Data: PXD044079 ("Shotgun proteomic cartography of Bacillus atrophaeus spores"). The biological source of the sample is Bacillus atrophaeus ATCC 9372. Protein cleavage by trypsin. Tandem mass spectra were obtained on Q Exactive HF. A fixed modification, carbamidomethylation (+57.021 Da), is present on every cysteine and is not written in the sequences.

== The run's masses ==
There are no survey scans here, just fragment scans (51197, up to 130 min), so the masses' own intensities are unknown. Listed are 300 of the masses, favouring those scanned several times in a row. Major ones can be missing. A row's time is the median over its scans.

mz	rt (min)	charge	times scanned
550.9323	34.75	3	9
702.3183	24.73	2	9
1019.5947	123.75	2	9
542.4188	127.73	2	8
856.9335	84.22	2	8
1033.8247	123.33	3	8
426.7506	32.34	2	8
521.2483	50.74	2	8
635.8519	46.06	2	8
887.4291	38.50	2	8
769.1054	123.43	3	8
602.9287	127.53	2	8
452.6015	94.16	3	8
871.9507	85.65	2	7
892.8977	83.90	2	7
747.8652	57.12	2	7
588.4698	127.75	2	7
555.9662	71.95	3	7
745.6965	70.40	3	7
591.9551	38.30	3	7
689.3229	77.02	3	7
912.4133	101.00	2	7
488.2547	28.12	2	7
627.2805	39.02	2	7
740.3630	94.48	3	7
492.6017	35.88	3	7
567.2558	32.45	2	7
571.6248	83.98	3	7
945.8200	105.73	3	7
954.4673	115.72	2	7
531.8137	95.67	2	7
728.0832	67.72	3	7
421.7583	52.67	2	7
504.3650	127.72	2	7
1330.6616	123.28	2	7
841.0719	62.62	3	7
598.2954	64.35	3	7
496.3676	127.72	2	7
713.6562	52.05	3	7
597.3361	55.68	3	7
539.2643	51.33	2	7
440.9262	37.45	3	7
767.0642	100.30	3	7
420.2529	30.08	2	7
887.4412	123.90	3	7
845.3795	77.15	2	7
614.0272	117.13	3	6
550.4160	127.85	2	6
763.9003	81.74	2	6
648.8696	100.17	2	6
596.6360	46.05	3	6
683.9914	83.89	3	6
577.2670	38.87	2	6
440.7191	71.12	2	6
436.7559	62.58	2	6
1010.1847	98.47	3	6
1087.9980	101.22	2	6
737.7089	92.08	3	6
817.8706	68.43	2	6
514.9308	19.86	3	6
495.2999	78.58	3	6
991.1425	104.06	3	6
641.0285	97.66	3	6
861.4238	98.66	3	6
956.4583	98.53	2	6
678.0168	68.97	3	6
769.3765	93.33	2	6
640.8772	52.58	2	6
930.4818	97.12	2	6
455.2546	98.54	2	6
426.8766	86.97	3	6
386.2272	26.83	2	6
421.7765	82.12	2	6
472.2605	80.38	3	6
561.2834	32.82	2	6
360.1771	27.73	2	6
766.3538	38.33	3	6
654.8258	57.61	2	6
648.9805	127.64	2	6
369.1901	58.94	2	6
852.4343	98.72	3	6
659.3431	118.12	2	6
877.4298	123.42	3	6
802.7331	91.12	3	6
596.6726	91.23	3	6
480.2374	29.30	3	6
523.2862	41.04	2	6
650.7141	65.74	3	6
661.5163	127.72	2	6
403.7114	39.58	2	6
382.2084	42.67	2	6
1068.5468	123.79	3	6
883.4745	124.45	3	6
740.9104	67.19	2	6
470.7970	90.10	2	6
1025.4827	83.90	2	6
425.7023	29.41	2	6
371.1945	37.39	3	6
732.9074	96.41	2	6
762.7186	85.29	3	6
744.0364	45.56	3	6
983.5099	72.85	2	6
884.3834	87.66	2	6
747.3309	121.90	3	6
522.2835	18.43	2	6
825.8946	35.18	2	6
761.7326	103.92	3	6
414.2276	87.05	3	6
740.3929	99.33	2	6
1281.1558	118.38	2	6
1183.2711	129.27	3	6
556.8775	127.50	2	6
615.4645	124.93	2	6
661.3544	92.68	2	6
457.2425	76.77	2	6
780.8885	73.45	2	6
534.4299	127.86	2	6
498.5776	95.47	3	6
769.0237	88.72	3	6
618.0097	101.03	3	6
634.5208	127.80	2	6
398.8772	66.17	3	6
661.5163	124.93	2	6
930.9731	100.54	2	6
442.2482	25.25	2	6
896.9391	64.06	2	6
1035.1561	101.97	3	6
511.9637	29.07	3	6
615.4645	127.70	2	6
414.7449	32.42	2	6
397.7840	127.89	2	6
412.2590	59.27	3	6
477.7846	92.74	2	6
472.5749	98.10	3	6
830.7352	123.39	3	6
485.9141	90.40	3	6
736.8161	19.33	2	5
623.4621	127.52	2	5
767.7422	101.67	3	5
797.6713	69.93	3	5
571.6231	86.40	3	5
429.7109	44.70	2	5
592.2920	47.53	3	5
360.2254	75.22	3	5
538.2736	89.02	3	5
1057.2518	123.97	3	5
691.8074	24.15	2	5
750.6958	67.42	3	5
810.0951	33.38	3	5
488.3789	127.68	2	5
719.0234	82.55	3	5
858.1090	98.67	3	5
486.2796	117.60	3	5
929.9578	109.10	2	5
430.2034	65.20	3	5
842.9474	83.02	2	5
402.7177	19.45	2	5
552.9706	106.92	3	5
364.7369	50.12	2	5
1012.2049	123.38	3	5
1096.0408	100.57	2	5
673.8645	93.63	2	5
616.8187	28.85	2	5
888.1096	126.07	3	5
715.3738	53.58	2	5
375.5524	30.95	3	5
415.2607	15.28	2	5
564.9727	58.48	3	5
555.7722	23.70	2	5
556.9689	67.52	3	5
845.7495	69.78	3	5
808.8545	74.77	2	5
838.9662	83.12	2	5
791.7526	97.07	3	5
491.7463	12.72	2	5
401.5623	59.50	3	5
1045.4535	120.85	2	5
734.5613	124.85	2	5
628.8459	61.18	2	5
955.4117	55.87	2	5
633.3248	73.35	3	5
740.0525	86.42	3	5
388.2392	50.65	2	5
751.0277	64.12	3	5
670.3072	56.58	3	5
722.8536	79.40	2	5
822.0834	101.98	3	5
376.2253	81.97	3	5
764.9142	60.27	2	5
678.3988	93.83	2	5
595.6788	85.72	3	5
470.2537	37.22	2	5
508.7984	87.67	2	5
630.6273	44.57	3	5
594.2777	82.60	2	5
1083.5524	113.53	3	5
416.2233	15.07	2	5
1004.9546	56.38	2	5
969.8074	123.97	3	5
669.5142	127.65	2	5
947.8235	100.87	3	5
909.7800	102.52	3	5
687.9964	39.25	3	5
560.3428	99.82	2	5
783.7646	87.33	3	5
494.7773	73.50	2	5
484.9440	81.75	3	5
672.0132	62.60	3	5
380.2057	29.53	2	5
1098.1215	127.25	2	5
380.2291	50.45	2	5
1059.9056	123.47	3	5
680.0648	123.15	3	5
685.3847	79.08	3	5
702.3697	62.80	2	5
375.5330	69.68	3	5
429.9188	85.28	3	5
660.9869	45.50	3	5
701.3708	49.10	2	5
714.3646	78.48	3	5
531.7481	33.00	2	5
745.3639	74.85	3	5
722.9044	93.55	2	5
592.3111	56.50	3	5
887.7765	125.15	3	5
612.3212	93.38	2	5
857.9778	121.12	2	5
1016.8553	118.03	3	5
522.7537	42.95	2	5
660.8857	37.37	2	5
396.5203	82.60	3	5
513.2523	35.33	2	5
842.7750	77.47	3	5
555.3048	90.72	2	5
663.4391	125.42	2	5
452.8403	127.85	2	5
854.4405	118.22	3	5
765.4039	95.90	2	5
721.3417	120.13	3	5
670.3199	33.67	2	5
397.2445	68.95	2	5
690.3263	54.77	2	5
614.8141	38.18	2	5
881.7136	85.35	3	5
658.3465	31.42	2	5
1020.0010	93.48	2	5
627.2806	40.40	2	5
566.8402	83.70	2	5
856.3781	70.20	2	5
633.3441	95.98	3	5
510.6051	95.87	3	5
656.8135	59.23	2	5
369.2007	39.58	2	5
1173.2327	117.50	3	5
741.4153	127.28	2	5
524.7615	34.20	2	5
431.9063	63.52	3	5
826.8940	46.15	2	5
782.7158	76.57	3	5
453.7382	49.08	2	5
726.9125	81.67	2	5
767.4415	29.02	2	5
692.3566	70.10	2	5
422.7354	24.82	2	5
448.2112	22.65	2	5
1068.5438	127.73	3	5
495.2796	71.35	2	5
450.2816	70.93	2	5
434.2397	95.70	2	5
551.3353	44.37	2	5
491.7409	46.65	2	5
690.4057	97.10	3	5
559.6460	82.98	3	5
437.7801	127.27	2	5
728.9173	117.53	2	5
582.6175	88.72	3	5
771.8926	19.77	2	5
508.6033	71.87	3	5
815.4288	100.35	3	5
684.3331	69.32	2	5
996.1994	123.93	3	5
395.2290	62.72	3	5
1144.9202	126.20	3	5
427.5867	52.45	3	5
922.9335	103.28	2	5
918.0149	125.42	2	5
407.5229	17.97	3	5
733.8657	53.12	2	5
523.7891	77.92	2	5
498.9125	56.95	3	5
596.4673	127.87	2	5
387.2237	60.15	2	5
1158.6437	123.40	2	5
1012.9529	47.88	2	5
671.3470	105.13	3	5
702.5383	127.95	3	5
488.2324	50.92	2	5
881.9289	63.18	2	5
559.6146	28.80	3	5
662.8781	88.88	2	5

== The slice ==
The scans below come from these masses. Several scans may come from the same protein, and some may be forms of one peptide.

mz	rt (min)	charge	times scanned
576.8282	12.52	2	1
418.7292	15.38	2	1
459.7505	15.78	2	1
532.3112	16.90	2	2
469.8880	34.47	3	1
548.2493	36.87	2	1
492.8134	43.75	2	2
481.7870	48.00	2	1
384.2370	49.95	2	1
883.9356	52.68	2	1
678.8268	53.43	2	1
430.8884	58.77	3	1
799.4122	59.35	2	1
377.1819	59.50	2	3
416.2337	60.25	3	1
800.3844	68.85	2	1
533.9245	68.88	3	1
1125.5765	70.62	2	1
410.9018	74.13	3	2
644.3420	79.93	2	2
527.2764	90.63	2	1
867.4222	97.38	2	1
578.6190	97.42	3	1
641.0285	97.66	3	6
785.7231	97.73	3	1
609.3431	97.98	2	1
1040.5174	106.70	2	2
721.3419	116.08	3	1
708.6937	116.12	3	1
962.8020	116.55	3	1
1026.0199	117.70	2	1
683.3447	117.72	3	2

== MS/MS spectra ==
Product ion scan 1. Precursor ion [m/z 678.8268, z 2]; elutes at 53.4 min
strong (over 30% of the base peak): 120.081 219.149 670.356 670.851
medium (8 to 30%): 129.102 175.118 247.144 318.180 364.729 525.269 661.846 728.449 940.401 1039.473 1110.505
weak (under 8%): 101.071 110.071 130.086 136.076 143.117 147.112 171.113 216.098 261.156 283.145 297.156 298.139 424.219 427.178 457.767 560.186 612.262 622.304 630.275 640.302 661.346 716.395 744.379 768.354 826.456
Assignments:
- 219.149: a2
- 120.081: immonium F
- 247.144: b2
- 940.401: y8
- 1110.505: y10
- 318.180: b3
- 129.102: y1-H2O
- 525.269: y4
- 1039.473: y9
- 143.117: int(VA-CO)
- 101.071: immonium Q
- 136.076: immonium Y
- 147.112: y1
- 171.113: int(VA)
- 424.219: y3
- 768.354: y6
- 261.156: y2
- 640.302: y5
- 130.086: y1-NH3
Assignment: FVAVGDQDTYNK
Match probability: 99%
Other contenders: -
Source protein: 1-deoxy-D-xylulose 5-phosphate reductoisomerase (dxr, A0ABM5LWK5)

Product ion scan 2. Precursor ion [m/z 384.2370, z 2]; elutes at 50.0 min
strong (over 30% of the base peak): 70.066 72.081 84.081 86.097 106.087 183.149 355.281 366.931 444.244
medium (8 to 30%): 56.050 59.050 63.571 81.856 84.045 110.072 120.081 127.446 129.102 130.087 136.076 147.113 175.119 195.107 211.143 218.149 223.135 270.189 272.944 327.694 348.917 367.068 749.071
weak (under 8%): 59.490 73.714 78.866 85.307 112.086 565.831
Assignments:
- 86.097: immonium L/I
- 70.066: immonium P
- 444.244: y4
- 84.081: immonium K-NH3
- 183.149: a2
- 129.102: y1-H2O
- 327.694: y6++
- 211.143: b2
- 147.113: y1
- 130.087: y1-NH3
- 84.045: immonium E-H2O
- 218.149: y2
Assignment: LPLPEAK
Match probability: 99%
Other contenders: -
Source protein: 1-deoxy-D-xylulose 5-phosphate reductoisomerase (dxr, A0ABM5LWK5)

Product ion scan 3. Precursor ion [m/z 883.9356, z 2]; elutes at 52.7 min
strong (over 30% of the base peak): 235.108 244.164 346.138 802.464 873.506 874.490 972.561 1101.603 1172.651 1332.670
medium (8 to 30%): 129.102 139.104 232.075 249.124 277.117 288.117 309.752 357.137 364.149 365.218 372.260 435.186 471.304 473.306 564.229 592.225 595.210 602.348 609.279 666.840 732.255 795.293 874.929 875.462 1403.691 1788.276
Assignments:
- 873.506: y8
- 1172.651: y11
- 1101.603: y10
- 1332.670: y12
- 972.561: y9
- 244.164: y2
- 235.108: b2
- 802.464: y7
- 346.138: b3-H2O
- 473.306: y4
- 364.149: b3
- 602.348: y5
- 288.117: int(SEA)
- 129.102: y1-H2O
- 435.186: b4
- 666.840: y12++
- 372.260: y3
- 874.929: precursor-H2O++
- 795.293: b7
- 232.075: int(AC)
- 595.210: b5
Assignment: FSEACAEVATVETKPK
Match probability: 99%
Other contenders: -
Source protein: Translation initiation factor IF-3 (infC, A0ABN3ZDV7)

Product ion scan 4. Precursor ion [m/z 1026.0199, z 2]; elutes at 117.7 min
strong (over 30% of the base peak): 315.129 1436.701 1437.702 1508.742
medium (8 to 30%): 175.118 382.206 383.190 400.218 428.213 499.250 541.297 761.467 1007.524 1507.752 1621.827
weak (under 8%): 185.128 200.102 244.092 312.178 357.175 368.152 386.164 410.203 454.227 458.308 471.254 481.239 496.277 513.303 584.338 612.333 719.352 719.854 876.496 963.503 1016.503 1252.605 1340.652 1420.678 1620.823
Assignments:
- 1437.702: y13 iso1
- 1436.701: y13
- 315.129: b4
- 761.467: y7
- 428.213: b5
- 1621.827: y15 iso1
- 400.218: a5
- 1507.752: y14
- 541.297: b6
- 175.118: y1
- 1007.524: y9
- 410.203: b5-H2O
- 357.175: int(GADI)
- 513.303: a6
- 244.092: int(GAD)
- 1252.605: y11
- 584.338: a7
- 876.496: y8
- 612.333: b7
- 458.308: y4
- 200.102: b3
- 1620.823: y15
Assignment: AGADIIAPSNMMDGFVAVIR isolated at M+3
Match probability: 75%
Other contenders: AGADIIAPSN[Deamidated]MMDGFVAVIR isolated at M+2 [25%]
Source protein: Delta-aminolevulinic acid dehydratase (BATR1942_11835, A0ABN3ZBG2)

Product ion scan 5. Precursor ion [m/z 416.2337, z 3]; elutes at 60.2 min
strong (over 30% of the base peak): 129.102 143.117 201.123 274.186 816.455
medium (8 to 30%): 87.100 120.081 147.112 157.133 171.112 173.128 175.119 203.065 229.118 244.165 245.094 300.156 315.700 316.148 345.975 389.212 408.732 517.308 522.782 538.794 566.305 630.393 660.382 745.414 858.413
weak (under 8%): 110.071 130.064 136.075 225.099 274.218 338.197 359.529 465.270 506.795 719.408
Assignments:
- 129.102: y1-H2O
- 143.117: a2
- 120.081: immonium F
- 244.165: y2
- 147.112: y1
- 538.794: y9++
- 171.112: b2
- 719.408: y6
- 359.529: y9+++
- 506.795: y9-CH4SO++
Assignment: AVPM[Oxidation]IEAFKPK
Match probability: 90%
Other contenders: -
Source protein: 1-deoxy-D-xylulose 5-phosphate reductoisomerase (dxr, A0ABM5LWK5)
Likely co-fragmented peptide: LSDIADIKDVR (3+), giving y1 175.119, b2 201.123, y2 274.186, b3 316.148, y3 389.212, y4 517.308, y5 630.393, y6 745.414, y7 816.455

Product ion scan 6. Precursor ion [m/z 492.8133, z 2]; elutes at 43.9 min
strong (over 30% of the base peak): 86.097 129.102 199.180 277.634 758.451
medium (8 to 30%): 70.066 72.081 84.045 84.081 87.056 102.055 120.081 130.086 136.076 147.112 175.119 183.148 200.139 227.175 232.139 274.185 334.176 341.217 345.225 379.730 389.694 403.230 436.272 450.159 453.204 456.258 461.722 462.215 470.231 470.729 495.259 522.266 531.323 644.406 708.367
Assignments:
- 86.097: immonium L/I
- 199.180: a2
- 758.451: y6
- 84.081: immonium K-NH3
- 379.730: y6++
- 274.185: y2
- 175.119: y1
- 72.081: immonium V
- 531.323: y4
- 436.272: y7++
- 227.175: b2
- 644.406: y5
- 84.045: immonium E-H2O
- 102.055: immonium E
- 341.217: b3
- 87.056: immonium N
- 403.230: y3
Assignment: IINLKEVR
Match probability: 99%
Other contenders: -
Source protein: Translation initiation factor IF-3 (infC, A0ABN3ZDV7)

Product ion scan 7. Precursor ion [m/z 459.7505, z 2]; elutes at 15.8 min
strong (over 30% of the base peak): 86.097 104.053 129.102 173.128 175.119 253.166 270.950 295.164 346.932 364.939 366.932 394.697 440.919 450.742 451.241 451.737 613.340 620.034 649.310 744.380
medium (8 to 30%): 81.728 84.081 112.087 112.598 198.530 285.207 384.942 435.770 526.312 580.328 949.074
Assignments:
- 649.310: y6
- 175.119: y1
- 86.097: immonium L/I
- 104.053: immonium M
- 451.241: precursor-NH3++
- 253.166: b2-NH3
- 613.340: b6
- 744.380: b7
- 394.697: y7-NH3++
- 450.742: precursor-H2O++
- 526.312: b5
- 112.087: immonium R-NH3
Assignment: LRANASMR
Match probability: 99%
Other contenders: -
Source protein: Delta-aminolevulinic acid dehydratase (BATR1942_11835, A0ABN3ZBG2)

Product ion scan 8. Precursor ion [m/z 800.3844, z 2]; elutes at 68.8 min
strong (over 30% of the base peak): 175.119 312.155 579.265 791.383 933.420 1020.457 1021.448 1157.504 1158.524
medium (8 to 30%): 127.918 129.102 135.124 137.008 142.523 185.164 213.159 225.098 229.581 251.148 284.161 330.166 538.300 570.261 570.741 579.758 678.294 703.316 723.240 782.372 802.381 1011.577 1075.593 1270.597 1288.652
Assignments:
- 1020.457: y8
- 1157.504: y9
- 579.265: y9++
- 175.119: y1
- 312.155: b3-H2O
- 791.383: precursor-H2O++
- 933.420: y7
- 570.261: y9-H2O++
- 330.166: b3
- 1270.597: y10
- 802.381: y6
- 703.316: y5
- 251.148: int(IH)
- 570.741: y9-NH3++
- 225.098: int(HS)
Assignment: ESIIHSMVEFHDR
Match probability: 99%
Other contenders: -
Source protein: 1-deoxy-D-xylulose 5-phosphate reductoisomerase (dxr, A0ABM5LWK5)

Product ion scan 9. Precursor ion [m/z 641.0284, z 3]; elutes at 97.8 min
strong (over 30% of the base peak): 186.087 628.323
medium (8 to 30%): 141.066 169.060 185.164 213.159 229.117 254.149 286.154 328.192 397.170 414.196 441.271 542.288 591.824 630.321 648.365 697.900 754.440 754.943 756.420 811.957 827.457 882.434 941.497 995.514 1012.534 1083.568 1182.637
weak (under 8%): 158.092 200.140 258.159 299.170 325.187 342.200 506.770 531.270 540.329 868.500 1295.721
Assignments:
- 628.323: y5
- 186.087: b2
- 648.365: y12++
- 1083.568: y10
- 995.514: y9-NH3
- 697.900: y13++
- 1012.534: y9
- 941.497: y8
- 591.824: y11++
- 756.420: y6
- 811.957: y15++
- 169.060: b2-NH3
- 542.288: y10++
- 397.170: b4-NH3
- 213.159: int(LV)
- 1182.637: y11
- 827.457: y7
- 441.271: int(LDLV)
- 229.117: int(LD)
- 414.196: b4
- 754.943: y14++ iso1
- 754.440: y14++
- 185.164: int(LV-CO)
- 868.500: y16++
- 299.170: b3
- 342.200: int(LDL)
- 531.270: y4
- 200.140: int(AK)
- 1295.721: y12
- 506.770: y9++
- 158.092: a2
Assignment: ANLDLVLVAANAKPPVCR
Match probability: 99%
Other contenders: -
Source protein: Translation initiation factor IF-3 (infC, A0ABN3ZDV7)

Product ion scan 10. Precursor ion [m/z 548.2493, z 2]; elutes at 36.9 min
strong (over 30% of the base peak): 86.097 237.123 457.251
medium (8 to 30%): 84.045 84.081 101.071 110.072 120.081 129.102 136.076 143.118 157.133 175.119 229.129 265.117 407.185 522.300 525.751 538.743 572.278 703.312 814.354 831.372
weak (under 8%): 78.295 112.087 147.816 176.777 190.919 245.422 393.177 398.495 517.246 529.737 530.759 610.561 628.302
Assignments:
- 457.251: y4
- 237.123: a2
- 136.076: immonium Y
- 703.312: y6
- 831.372: y7
- 101.071: immonium Q
- 407.185: y7-H2O++
- 175.119: y1
- 229.129: y4++
- 572.278: y5
- 84.045: immonium Q-NH3
- 265.117: b2
- 814.354: y7-NH3
- 112.087: immonium R-NH3
- 393.177: b3
Assignment: TYQMDPANR
Match probability: 99%
Other contenders: -
Source protein: Delta-aminolevulinic acid dehydratase (BATR1942_11835, A0ABN3ZBG2)

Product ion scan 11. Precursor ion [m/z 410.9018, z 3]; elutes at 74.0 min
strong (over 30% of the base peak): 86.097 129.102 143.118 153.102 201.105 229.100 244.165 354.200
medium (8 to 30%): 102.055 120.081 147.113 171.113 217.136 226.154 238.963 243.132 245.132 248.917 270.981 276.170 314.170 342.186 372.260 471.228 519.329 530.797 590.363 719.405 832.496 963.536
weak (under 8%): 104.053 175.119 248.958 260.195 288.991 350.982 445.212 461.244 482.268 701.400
Compared with scan 5, the neutral mass is about 16.00 Da lighter. Recurring here: scan 5's b2, y1, y2 and y6. Shifted by that mass, divided by the ion's charge: that scan's y9++ to 530.797, y9+++ to 354.200.
Assignments:
- 143.118: a2
- 129.102: y1-H2O
- 229.100: int(PM)
- 201.105: int(PM-CO)
- 153.102: b2-H2O
- 354.200: y9+++
- 86.097: immonium L/I
- 244.165: y2
- 719.405: y6
- 832.496: y7
- 171.113: b2
- 217.136: int(MI-CO)
- 120.081: immonium F
- 590.363: y5
- 963.536: y8
- 342.186: int(PMI)
- 372.260: y3
- 276.170: int(FK)
- 243.132: int(IE)
- 314.170: int(IEA)
- 471.228: int(PMIE)
- 519.329: y4
- 147.113: y1
- 226.154: y2-H2O
- 245.132: int(MI)
- 102.055: immonium E
- 530.797: y9++
- 701.400: y6-H2O
- 482.268: y8++
- 104.053: immonium M
- 445.212: int(MIEA)
Assignment: AVPMIEAFKPK
Match probability: 99%
Other contenders: -
Source protein: 1-deoxy-D-xylulose 5-phosphate reductoisomerase (dxr, A0ABM5LWK5)

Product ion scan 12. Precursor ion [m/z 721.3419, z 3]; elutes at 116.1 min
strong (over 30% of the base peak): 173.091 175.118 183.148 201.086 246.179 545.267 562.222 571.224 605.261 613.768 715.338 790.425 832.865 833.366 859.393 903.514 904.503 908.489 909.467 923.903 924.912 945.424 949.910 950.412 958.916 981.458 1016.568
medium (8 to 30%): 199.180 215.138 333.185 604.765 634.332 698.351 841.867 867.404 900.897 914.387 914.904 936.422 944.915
Assignments:
- 908.489: y8
- 715.338: precursor-H2O+++
- 173.091: a2
- 246.179: y2
- 924.912: y16++
- 981.458: y17++
- 201.086: b2
- 698.351: y6
- 867.404: y15++
Assignment: EALDQEGFVNIPIMSYAVK and a calcium ion in place of two protons (+37.947 Da), position not fixed by the fragments
Match probability: 40%
Other contenders: another sequence or form [60%]
Source protein: Delta-aminolevulinic acid dehydratase (BATR1942_11835, A0ABN3ZBG2), if the peptide is right

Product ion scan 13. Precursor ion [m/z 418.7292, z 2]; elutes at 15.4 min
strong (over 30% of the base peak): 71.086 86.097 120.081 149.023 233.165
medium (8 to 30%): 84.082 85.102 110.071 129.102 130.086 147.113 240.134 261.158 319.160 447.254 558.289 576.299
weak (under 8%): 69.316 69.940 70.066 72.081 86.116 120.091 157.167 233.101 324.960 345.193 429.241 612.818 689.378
Assignments:
- 120.081: immonium F
- 233.165: a2
- 86.097: immonium L/I
- 84.082: immonium K-NH3
- 576.299: y5
- 129.102: y1-H2O
- 319.160: y3
- 261.158: b2
- 147.113: y1
- 130.086: y1-NH3
- 447.254: y4
- 558.289: b5-NH3
- 689.378: y6
- 429.241: y4-H2O
- 345.193: y6++
Assignment: FLEKGDK
Match probability: 99%
Other contenders: -
Source protein: Translation initiation factor IF-3 (infC, A0ABN3ZDV7)

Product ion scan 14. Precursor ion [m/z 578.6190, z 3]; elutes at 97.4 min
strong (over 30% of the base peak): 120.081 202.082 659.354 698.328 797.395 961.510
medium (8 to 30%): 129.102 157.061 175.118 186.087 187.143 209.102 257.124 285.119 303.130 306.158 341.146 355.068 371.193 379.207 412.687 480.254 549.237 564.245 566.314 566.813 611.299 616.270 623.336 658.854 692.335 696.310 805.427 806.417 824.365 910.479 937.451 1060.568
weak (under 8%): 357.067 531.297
Assignments:
- 698.328: y6
- 120.081: immonium F
- 797.395: y7
- 824.365: b7
- 549.237: b5
- 937.451: b8
- 910.479: y8
- 480.254: y4
- 696.310: b6
- 611.299: y5
- 209.102: b2
- 306.158: b3
- 175.118: y1
- 412.687: b7++
- 616.270: int(PDQFQ)
- 341.146: int(PDQ)
- 379.207: y3
Assignment: AHPDQFQLVSMTFGR
Match probability: 99%
Other contenders: -
Source protein: 1-deoxy-D-xylulose 5-phosphate reductoisomerase (dxr, A0ABM5LWK5)
Likely co-fragmented peptide: SNTLANAVGVLKEEMR (3+), giving b2 202.082, b3 303.130, y4 564.245, y5 692.335, y8 961.510

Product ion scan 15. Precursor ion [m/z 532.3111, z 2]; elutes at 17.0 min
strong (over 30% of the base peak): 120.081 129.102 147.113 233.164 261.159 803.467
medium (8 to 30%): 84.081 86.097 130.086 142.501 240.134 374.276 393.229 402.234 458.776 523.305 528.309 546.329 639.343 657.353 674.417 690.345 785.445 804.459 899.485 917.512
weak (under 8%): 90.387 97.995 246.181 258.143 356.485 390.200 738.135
Against scan 13, this peptide measures about 227.16 Da heavier. Shared peaks include scan 13's b2 and y1. Moved by the same mass, divided by the ion's charge: scan 13's y3 to 546.329 (y5 here), y4 to 674.417 (y6 here), y5 to 803.467 (y7 here), y6++ to 458.776 (y8++ here).
Assignments:
- 233.164: a2
- 129.102: y1-H2O
- 120.081: immonium F
- 803.467: y7
- 147.113: y1
- 261.159: b2
- 546.329: y5
- 674.417: y6
- 84.081: immonium K-NH3
- 86.097: immonium L/I
- 130.086: y1-NH3
- 523.305: precursor-H2O++
- 393.229: y7-H2O++
- 374.276: y3
- 917.512: b8
- 690.345: b6
- 240.134: int(EK-H2O)
- 785.445: y7-H2O
- 458.776: y8++
- 402.234: y7++
- 528.309: y5-H2O
- 246.181: y2
- 258.143: int(EK)
- 390.200: b3
Assignment: FLEKGDKVK
Match probability: 99%
Other contenders: -
Source protein: Translation initiation factor IF-3 (infC, A0ABN3ZDV7)

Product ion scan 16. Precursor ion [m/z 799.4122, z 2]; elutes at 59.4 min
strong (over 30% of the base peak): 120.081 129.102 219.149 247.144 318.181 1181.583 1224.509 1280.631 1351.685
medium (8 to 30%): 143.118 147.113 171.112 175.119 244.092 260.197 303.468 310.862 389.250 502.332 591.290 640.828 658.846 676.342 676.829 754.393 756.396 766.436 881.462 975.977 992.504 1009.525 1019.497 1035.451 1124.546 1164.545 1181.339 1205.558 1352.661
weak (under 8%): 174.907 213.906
Relative to scan 1, the neutral mass is about 241.17 Da heavier. The peaks in common include scan 1's b2, b3 and y1. Moved by the same mass: scan 1's y2 to 502.332 (y4 here), y4 to 766.436 (y6 here), y5 to 881.462 (y7 here), y6 to 1009.525 (y8 here), y8 to 1181.583 (y10 here).
Assignments:
- 247.144: b2
- 318.181: b3
- 1181.583: y10
- 219.149: a2
- 129.102: y1-H2O
- 120.081: immonium F
- 1351.685: y12
- 1280.631: y11
- 676.342: y12++
- 143.118: int(VA-CO)
- 766.436: y6
- 1009.525: y8
- 591.290: y10++
- 881.462: y7
- 1164.545: y10-NH3
- 171.112: int(VA)
- 1124.546: y9
- 640.828: y11++
- 244.092: int(DQ)
- 147.113: y1
- 992.504: y8-NH3
- 502.332: y4
- 260.197: y2
Assignment: FVAVGDQDTYNKLK
Match probability: 99%
Other contenders: -
Source protein: 1-deoxy-D-xylulose 5-phosphate reductoisomerase (dxr, A0ABM5LWK5)

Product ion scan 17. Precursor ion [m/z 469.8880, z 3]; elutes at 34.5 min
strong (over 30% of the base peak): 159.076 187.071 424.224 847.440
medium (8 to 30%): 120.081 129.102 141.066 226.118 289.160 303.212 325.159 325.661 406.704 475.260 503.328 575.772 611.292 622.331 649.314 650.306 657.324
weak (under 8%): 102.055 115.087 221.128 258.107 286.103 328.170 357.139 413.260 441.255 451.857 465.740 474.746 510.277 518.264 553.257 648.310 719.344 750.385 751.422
Assignments:
- 159.076: a2
- 187.071: b2
- 847.440: y7
- 424.224: y7++
- 120.081: immonium F
- 622.331: y5
- 475.260: y4
- 226.118: int(PQ)
- 611.292: y11++
- 129.102: y1-H2O
- 303.212: y2
- 575.772: y10++
- 258.107: b3
- 518.264: y9++
- 750.385: y6
- 474.746: y8++
- 465.740: y8-H2O++
Assignment: DAADSTPQFGDRK
Match probability: 99%
Other contenders: -
Source protein: Delta-aminolevulinic acid dehydratase (BATR1942_11835, A0ABN3ZBG2)
Likely co-fragmented peptide: RGGGISETFTVRK (3+), giving b4 328.170, b5 441.255, y4 503.328, b7 657.324

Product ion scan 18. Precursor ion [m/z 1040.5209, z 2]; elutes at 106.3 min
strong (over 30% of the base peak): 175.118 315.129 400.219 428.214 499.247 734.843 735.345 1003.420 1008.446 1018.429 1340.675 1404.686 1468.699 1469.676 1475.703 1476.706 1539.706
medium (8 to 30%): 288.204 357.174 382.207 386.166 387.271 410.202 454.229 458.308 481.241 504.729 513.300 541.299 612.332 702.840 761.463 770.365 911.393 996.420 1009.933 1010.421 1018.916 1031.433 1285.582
Assignments:
- 1404.686: y13-CH4SO
- 1468.699: y13
- 428.214: b5
- 315.129: b4
- 1539.706: y14
- 735.345: y13++ iso1
- 734.843: y13++
- 400.219: a5
- 175.118: y1
- 761.463: y7
- 770.365: y14++
- 541.299: b6
- 410.202: b5-H2O
- 612.332: b7
- 357.174: int(GADI)
- 513.300: a6
- 458.308: y4
- 387.271: y3
- 288.204: y2
Assignment: AGADIIAPSNM[Oxidation]M[Oxidation]DGFVAVIR
Match probability: 90%
Other contenders: -
Source protein: Delta-aminolevulinic acid dehydratase (BATR1942_11835, A0ABN3ZBG2)

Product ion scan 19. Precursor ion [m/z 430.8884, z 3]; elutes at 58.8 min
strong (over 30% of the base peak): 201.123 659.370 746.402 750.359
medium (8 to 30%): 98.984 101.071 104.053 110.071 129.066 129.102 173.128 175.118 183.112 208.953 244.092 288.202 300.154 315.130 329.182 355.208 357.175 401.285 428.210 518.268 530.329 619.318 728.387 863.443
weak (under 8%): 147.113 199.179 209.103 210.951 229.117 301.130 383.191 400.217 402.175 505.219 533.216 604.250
Assignments:
- 750.359: y6
- 201.123: y2-NH3
- 129.066: b2
- 619.318: y5
- 244.092: int(GAD)
- 355.208: y3
- 863.443: y7
- 104.053: immonium M
- 110.071: immonium H
- 101.071: a2
- 357.175: int(GADL)
- 315.130: b4
- 518.268: y4
- 129.102: y1-H2O
- 428.210: b5
- 300.154: int(ADL)
- 402.175: int(TYH)
- 400.217: a5
- 533.216: int(MTYH)
- 147.113: y1
Assignment: AGADLIMTYHAK
Match probability: 99%
Other contenders: -
Source protein: Delta-aminolevulinic acid dehydratase (BATR1942_11835, A0ABN3ZBG2)
Likely co-fragmented peptide: LSEELLR (2+), giving y1 175.118, y2 288.202, y3 401.285, y4 530.329, y5 659.370, y6 746.402

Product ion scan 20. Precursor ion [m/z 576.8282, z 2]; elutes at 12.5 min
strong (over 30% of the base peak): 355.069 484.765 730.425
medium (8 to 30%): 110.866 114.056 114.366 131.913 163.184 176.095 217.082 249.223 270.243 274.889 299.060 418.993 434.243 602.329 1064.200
Assignments:
- 484.765: y8++
- 730.425: y6
- 602.329: y5
- 434.243: y7++
Assignment: AITHKEIGQR
Match probability: 90%
Other contenders: -
Source protein: Translation initiation factor IF-3 (infC, A0ABN3ZDV7)

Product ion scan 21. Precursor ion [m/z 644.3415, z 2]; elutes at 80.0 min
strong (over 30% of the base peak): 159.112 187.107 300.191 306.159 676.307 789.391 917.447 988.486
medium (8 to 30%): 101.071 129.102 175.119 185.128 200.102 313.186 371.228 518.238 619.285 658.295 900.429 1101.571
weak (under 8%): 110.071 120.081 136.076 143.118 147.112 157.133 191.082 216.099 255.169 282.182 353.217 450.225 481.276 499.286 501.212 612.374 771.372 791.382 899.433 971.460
Assignments:
- 676.307: y6
- 306.159: y2
- 789.391: y7
- 187.107: b2
- 988.486: y9
- 300.191: b3
- 159.112: a2
- 917.447: y8
- 518.238: y4
- 313.186: int(IAQ)
- 371.228: b4
- 619.285: y5
- 200.102: int(AQ)
- 900.429: y8-NH3
- 185.128: int(IA)
- 1101.571: y10
- 175.119: y1
- 101.071: immonium Q
- 658.295: y6-H2O
- 481.276: b5-H2O
- 157.133: int(IA-CO)
- 353.217: b4-H2O
- 282.182: b3-H2O
- 501.212: y4-NH3
- 450.225: y8-H2O++
- 899.433: y8-H2O
- 612.374: b6
- 771.372: y7-H2O
- 971.460: y9-NH3
- 499.286: b5
Assignment: SVIAQLGTPDMR
Match probability: 99%
Other contenders: -
Source protein: 1-deoxy-D-xylulose 5-phosphate reductoisomerase (dxr, A0ABM5LWK5)

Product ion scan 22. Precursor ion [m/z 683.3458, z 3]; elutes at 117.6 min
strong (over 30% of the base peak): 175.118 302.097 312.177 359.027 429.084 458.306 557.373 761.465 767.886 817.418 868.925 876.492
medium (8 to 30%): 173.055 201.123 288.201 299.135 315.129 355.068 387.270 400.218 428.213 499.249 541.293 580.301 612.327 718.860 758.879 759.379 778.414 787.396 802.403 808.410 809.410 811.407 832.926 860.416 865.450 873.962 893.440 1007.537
Against scan 18, this peptide measures about 32.01 Da lighter. Recurring here: scan 18's b5, b6, b7, y1, y2, y3, y4 and y7.
Assignments:
- 876.492: y8
- 175.118: y1
- 761.465: y7
- 458.306: y4
- 557.373: y5
- 1007.537: y9
- 315.129: b4
- 428.213: b5
- 612.327: b7
- 299.135: int(PSN)
- 541.293: b6
- 387.270: y3
- 778.414: b9-H2O
- 718.860: y13++
- 893.440: b10-NH3
- 400.218: a5
- 802.403: y15-NH3++
- 288.201: y2
Assignment: AGADIIAPSNMMDGFVAVIR
Match probability: 99%
Other contenders: -
Source protein: Delta-aminolevulinic acid dehydratase (BATR1942_11835, A0ABN3ZBG2)

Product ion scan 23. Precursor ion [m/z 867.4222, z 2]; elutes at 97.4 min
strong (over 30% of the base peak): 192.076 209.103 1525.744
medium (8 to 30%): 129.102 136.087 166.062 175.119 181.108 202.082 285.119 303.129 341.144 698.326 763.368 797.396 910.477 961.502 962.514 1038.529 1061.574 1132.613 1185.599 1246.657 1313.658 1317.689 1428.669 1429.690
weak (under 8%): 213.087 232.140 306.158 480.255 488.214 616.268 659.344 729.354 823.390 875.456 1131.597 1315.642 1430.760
Same neutral mass as scan 14, in a different charge state and at about the same time. Recurring here: scan 14's b2, b3, y1, y4, y6, y7 and y8.
Assignments:
- 1525.744: y13
- 209.103: b2
- 698.326: y6
- 181.108: a2
- 910.477: y8
- 763.368: y13++
- 797.396: y7
- 1038.529: y9
- 1185.599: y10
- 341.144: int(PDQ)
- 1313.658: y11
- 175.119: y1
- 1428.669: y12
- 480.255: y4
- 488.214: int(PDQF)
- 213.087: int(PD)
- 823.390: y14-NH3++
- 729.354: int(PDQFQL)
- 616.268: int(PDQFQ)
- 306.158: b3
- 232.140: y2
Assignment: AHPDQFQLVSMTFGR
Match probability: 99%
Other contenders: -
Source protein: 1-deoxy-D-xylulose 5-phosphate reductoisomerase (dxr, A0ABM5LWK5)

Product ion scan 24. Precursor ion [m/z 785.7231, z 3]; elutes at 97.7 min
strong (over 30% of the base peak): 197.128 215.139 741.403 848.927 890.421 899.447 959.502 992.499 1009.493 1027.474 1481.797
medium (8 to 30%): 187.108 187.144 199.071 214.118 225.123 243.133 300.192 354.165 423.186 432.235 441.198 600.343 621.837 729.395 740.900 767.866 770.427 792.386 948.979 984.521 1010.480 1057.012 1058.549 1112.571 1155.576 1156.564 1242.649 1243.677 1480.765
Assignments:
- 899.447: y16++
- 215.139: a2
- 890.421: y8
- 1027.474: y9
- 992.499: y18++
- 848.927: y15++
- 225.123: b2-H2O
- 792.386: y14++
- 187.108: int(SV)
- 1057.012: y19++
- 243.133: b2
- 441.198: b4-H2O
- 948.979: y17++
- 354.165: b3-H2O
- 1155.576: y10
Assignment: ELESVTIEDALKHPNWSMGAK
Match probability: 90%
Other contenders: -
Source protein: 1-deoxy-D-xylulose 5-phosphate reductoisomerase (dxr, A0ABM5LWK5)

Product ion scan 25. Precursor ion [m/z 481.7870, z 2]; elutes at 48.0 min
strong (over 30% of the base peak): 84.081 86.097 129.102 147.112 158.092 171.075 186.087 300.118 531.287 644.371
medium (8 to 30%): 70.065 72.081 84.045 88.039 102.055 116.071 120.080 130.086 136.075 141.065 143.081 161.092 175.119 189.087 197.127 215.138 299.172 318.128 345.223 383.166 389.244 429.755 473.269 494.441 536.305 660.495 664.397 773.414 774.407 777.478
Assignments:
- 86.097: immonium L/I
- 129.102: y1-H2O
- 84.081: immonium K-NH3
- 158.092: a2
- 147.112: y1
- 186.087: b2
- 130.086: y1-NH3
- 664.397: y5
- 102.055: immonium E
- 536.305: y4
- 389.244: y3
- 120.080: immonium F
- 777.478: y6
- 473.269: precursor-NH3++
- 299.172: b3
- 84.045: immonium E-H2O
Assignment: NAIKFLEK
Match probability: 99%
Other contenders: -
Source protein: Translation initiation factor IF-3 (infC, A0ABN3ZDV7)

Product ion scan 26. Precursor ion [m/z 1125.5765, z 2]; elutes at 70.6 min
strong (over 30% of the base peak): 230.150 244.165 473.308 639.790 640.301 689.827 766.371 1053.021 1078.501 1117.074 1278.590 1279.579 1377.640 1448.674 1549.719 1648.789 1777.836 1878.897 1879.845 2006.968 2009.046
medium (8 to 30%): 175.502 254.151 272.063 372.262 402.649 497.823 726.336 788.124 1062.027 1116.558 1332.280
Compared with scan 3, the neutral mass is about 483.28 Da heavier. The peaks in common include scan 3's y2, y3 and y4. Moved by the same mass: that scan's b5 to 1078.501 (b9 here), b7 to 1278.590 (b11 here).
Assignments:
- 244.165: y2
- 1777.836: b16
- 1377.640: b12
- 1648.789: b15
- 1117.074: precursor-NH3++
- 230.150: int(TK)
- 1878.897: b17
- 473.308: y4
- 1448.674: b13
- 639.790: b11++
- 2006.968: b18
- 1549.719: b14
- 766.371: b14-H2O++
- 1078.501: b9
- 1278.590: b11
- 372.262: y3
- 1116.558: precursor-H2O++
Assignment: VLDRFSEACAEVATVETKPK
Match probability: 90%
Other contenders: -
Source protein: Translation initiation factor IF-3 (infC, A0ABN3ZDV7)

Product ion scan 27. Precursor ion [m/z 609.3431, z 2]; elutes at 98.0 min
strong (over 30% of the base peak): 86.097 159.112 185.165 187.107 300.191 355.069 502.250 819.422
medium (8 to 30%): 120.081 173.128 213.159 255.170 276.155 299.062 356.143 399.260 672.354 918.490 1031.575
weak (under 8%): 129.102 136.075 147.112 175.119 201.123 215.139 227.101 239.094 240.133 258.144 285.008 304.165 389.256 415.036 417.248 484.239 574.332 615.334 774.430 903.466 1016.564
Assignments:
- 502.250: y4
- 86.097: immonium L/I
- 819.422: y7
- 187.107: b2
- 300.191: b3
- 159.112: a2
- 185.165: int(VI-CO)
- 672.354: y6
- 918.490: y8
- 213.159: int(VI)
- 276.155: y2
- 356.143: int(PEE)
- 399.260: b4
- 120.081: immonium F
- 1031.575: y9
- 129.102: y1-H2O
- 484.239: y4-H2O
- 258.144: y2-H2O
- 615.334: y5
- 227.101: int(PE)
- 417.248: int(IVFG)
- 304.165: int(VFG)
- 147.112: y1
Assignment: SVIVFGIPEEK
Match probability: 99%
Other contenders: -
Source protein: Delta-aminolevulinic acid dehydratase (BATR1942_11835, A0ABN3ZBG2)

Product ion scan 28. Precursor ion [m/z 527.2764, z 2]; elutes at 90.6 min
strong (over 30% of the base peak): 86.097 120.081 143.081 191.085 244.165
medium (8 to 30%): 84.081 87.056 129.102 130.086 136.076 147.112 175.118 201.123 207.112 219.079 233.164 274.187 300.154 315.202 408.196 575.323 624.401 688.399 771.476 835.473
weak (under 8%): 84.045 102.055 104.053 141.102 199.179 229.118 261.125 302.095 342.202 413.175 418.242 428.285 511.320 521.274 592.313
Assignments:
- 86.097: immonium L/I
- 191.085: a2
- 120.081: immonium F
- 244.165: y2
- 219.079: b2
- 129.102: y1-H2O
- 835.473: y7
- 84.081: immonium K-NH3
- 771.476: y7-CH4SO
- 575.323: y5
- 688.399: y6
- 315.202: y3
- 408.196: int(FLM[Oxidation])
- 147.112: y1
- 130.086: y1-NH3
- 511.320: y5-CH4SO
- 428.285: y4
- 261.125: int(LM[Oxidation])
- 418.242: y7++
- 104.053: immonium M
Assignment: SMFLM[Oxidation]LAPK
Match probability: 99%
Other contenders: -
Source protein: Translation initiation factor IF-3 (infC, A0ABN3ZDV7)

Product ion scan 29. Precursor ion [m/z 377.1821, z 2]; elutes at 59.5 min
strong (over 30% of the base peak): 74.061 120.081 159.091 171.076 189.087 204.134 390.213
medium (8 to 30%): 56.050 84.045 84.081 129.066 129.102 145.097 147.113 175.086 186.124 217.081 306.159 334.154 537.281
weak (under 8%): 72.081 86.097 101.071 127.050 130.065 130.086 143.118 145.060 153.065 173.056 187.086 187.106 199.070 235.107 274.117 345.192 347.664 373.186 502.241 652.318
Assignments: none made
Assignment: no reliable match

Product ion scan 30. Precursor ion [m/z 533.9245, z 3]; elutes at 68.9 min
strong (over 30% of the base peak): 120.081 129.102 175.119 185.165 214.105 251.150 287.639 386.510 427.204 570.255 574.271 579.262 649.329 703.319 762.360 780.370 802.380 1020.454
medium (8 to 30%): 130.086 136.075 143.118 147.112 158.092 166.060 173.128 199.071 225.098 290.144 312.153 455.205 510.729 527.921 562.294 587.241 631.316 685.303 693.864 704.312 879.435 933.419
Same neutral mass as scan 8, in a different charge state and at about the same time. Shared peaks include that scan's y1, y5, y6, y7, y8 and y9++.
Assignments:
- 703.319: y5
- 574.271: y4
- 175.119: y1
- 427.204: y3
- 579.262: y9++
- 1020.454: y8
- 120.081: immonium F
- 649.329: b6-H2O
- 570.255: y9-H2O++
- 214.105: y3++
- 802.380: y6
- 287.639: y4++
- 780.370: b7-H2O
- 251.150: int(IH)
- 290.144: y2
- 225.098: int(HS)
- 879.435: b8-H2O
- 933.419: y7
- 527.921: precursor-H2O+++
- 704.312: b12-H2O++
- 685.303: y5-H2O
- 562.294: b5-H2O
- 199.071: b2-H2O
- 158.092: y1-NH3
- 510.729: y8++
- 312.153: b3-H2O
- 455.205: int(HSMV)
Assignment: ESIIHSMVEFHDR
Match probability: 99%
Other contenders: -
Source protein: 1-deoxy-D-xylulose 5-phosphate reductoisomerase (dxr, A0ABM5LWK5)

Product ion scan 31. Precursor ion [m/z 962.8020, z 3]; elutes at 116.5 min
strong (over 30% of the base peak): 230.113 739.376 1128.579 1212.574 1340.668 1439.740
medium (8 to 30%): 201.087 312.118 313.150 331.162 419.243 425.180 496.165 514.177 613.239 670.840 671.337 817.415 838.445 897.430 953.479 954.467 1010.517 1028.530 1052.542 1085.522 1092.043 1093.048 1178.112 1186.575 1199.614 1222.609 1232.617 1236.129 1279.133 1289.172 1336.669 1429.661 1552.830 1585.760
Assignments:
- 1212.574: y10
- 1128.579: y20++
- 1340.668: y11
- 1439.740: y12
- 312.118: b3-H2O
- 1093.048: y19++
- 514.177: b5-H2O
- 1028.530: y18++
- 1429.661: b14-H2O
- 1552.830: y13
- 201.087: b2
- 1178.112: y21++
- 419.243: y3
- 671.337: y11++ iso1
- 1279.133: y23++
- 670.840: y11++
- 613.239: b6-H2O
Assignment: EAESDVAEGADFLIVKPSMSYLDIMR
Match probability: 90%
Other contenders: -
Source protein: Delta-aminolevulinic acid dehydratase (BATR1942_11835, A0ABN3ZBG2)

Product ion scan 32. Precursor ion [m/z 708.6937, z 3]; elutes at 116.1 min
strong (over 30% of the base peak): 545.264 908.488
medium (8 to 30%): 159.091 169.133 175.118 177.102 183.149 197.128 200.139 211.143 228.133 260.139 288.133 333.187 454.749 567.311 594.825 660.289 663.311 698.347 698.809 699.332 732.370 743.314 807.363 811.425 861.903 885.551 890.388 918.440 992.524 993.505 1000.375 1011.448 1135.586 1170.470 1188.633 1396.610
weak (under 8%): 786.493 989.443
Assignments:
- 908.488: y8
- 698.347: y6
- 454.749: y8++
- 890.388: b8
- 663.311: int(PIMSYA)
- 567.311: y5
- 811.425: y7
- 743.314: b7
- 989.443: b9
Assignment: EALDQEGFVNIPIMSYAVK
Match probability: 90%
Other contenders: -
Source protein: Delta-aminolevulinic acid dehydratase (BATR1942_11835, A0ABN3ZBG2)

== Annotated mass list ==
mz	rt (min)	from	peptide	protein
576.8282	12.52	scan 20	AITHKEIGQR	infC
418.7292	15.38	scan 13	FLEKGDK	infC
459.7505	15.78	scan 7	LRANASMR	Delta-aminolevulinic acid dehydratase (A0ABN3ZBG2)
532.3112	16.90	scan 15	FLEKGDKVK	infC
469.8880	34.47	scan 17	DAADSTPQFGDRK	Delta-aminolevulinic acid dehydratase (A0ABN3ZBG2)
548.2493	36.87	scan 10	TYQMDPANR	Delta-aminolevulinic acid dehydratase (A0ABN3ZBG2)
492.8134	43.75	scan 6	IINLKEVR	infC
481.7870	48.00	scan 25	NAIKFLEK	infC
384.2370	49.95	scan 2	LPLPEAK	dxr
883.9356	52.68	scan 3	FSEACAEVATVETKPK	infC
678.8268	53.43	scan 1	FVAVGDQDTYNK	dxr
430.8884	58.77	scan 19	AGADLIMTYHAK	Delta-aminolevulinic acid dehydratase (A0ABN3ZBG2)
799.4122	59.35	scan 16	FVAVGDQDTYNKLK	dxr
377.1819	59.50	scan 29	no label	-
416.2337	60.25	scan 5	AVPM[Oxidation]IEAFKPK	dxr
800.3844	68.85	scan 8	ESIIHSMVEFHDR	dxr
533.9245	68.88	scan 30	ESIIHSMVEFHDR	dxr
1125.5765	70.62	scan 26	VLDRFSEACAEVATVETKPK	infC
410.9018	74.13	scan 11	AVPMIEAFKPK	dxr
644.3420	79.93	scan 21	SVIAQLGTPDMR	dxr
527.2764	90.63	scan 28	SMFLM[Oxidation]LAPK	infC
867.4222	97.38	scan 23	AHPDQFQLVSMTFGR	dxr
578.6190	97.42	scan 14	AHPDQFQLVSMTFGR	dxr
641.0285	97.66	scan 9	ANLDLVLVAANAKPPVCR	infC
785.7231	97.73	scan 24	ELESVTIEDALKHPNWSMGAK	dxr
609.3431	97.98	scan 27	SVIVFGIPEEK	Delta-aminolevulinic acid dehydratase (A0ABN3ZBG2)
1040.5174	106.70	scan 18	AGADIIAPSNM[Oxidation]M[Oxidation]DGFVAVIR	Delta-aminolevulinic acid dehydratase (A0ABN3ZBG2)
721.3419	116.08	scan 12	EALDQEGFVNIPIMSYAVK and a calcium ion in place of two protons (+37.947 Da), position not fixed by the fragments (only a guess)	Delta-aminolevulinic acid dehydratase (A0ABN3ZBG2), if the peptide is right
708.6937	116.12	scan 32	EALDQEGFVNIPIMSYAVK	Delta-aminolevulinic acid dehydratase (A0ABN3ZBG2)
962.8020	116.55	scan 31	EAESDVAEGADFLIVKPSMSYLDIMR	Delta-aminolevulinic acid dehydratase (A0ABN3ZBG2)
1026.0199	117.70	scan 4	AGADIIAPSNMMDGFVAVIR isolated at M+3 (uncertain)	Delta-aminolevulinic acid dehydratase (A0ABN3ZBG2)
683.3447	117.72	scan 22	AGADIIAPSNMMDGFVAVIR	Delta-aminolevulinic acid dehydratase (A0ABN3ZBG2)

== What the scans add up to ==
- Scans 1, 2, 5, 8, 11, 14, 16, 21, 23, 24 and 30: 8 peptides of 1-deoxy-D-xylulose 5-phosphate reductoisomerase (dxr, A0ABM5LWK5). These scans cover residues 23-37, 42-66, 185-205, 241-265 and 278-284 of its 383 residues.
- Scans 3, 6, 9, 13, 15, 20, 25, 26 and 28: 9 peptides of Translation initiation factor IF-3 (infC, A0ABN3ZDV7). These scans cover residues 36-53, 77-84, 100-112, 121-150 and 155-163 of its 167 residues.
- Scans 4, 7, 10, 17, 18, 19, 22, 27, 31 and 32: 8 peptides of Delta-aminolevulinic acid dehydratase (BATR1942_11835, A0ABN3ZBG2). These scans cover residues 11-18, 75-85, 157-195, 206-227, 233-258 and 305-316 of its 324 residues. Scan 12 may belong here too.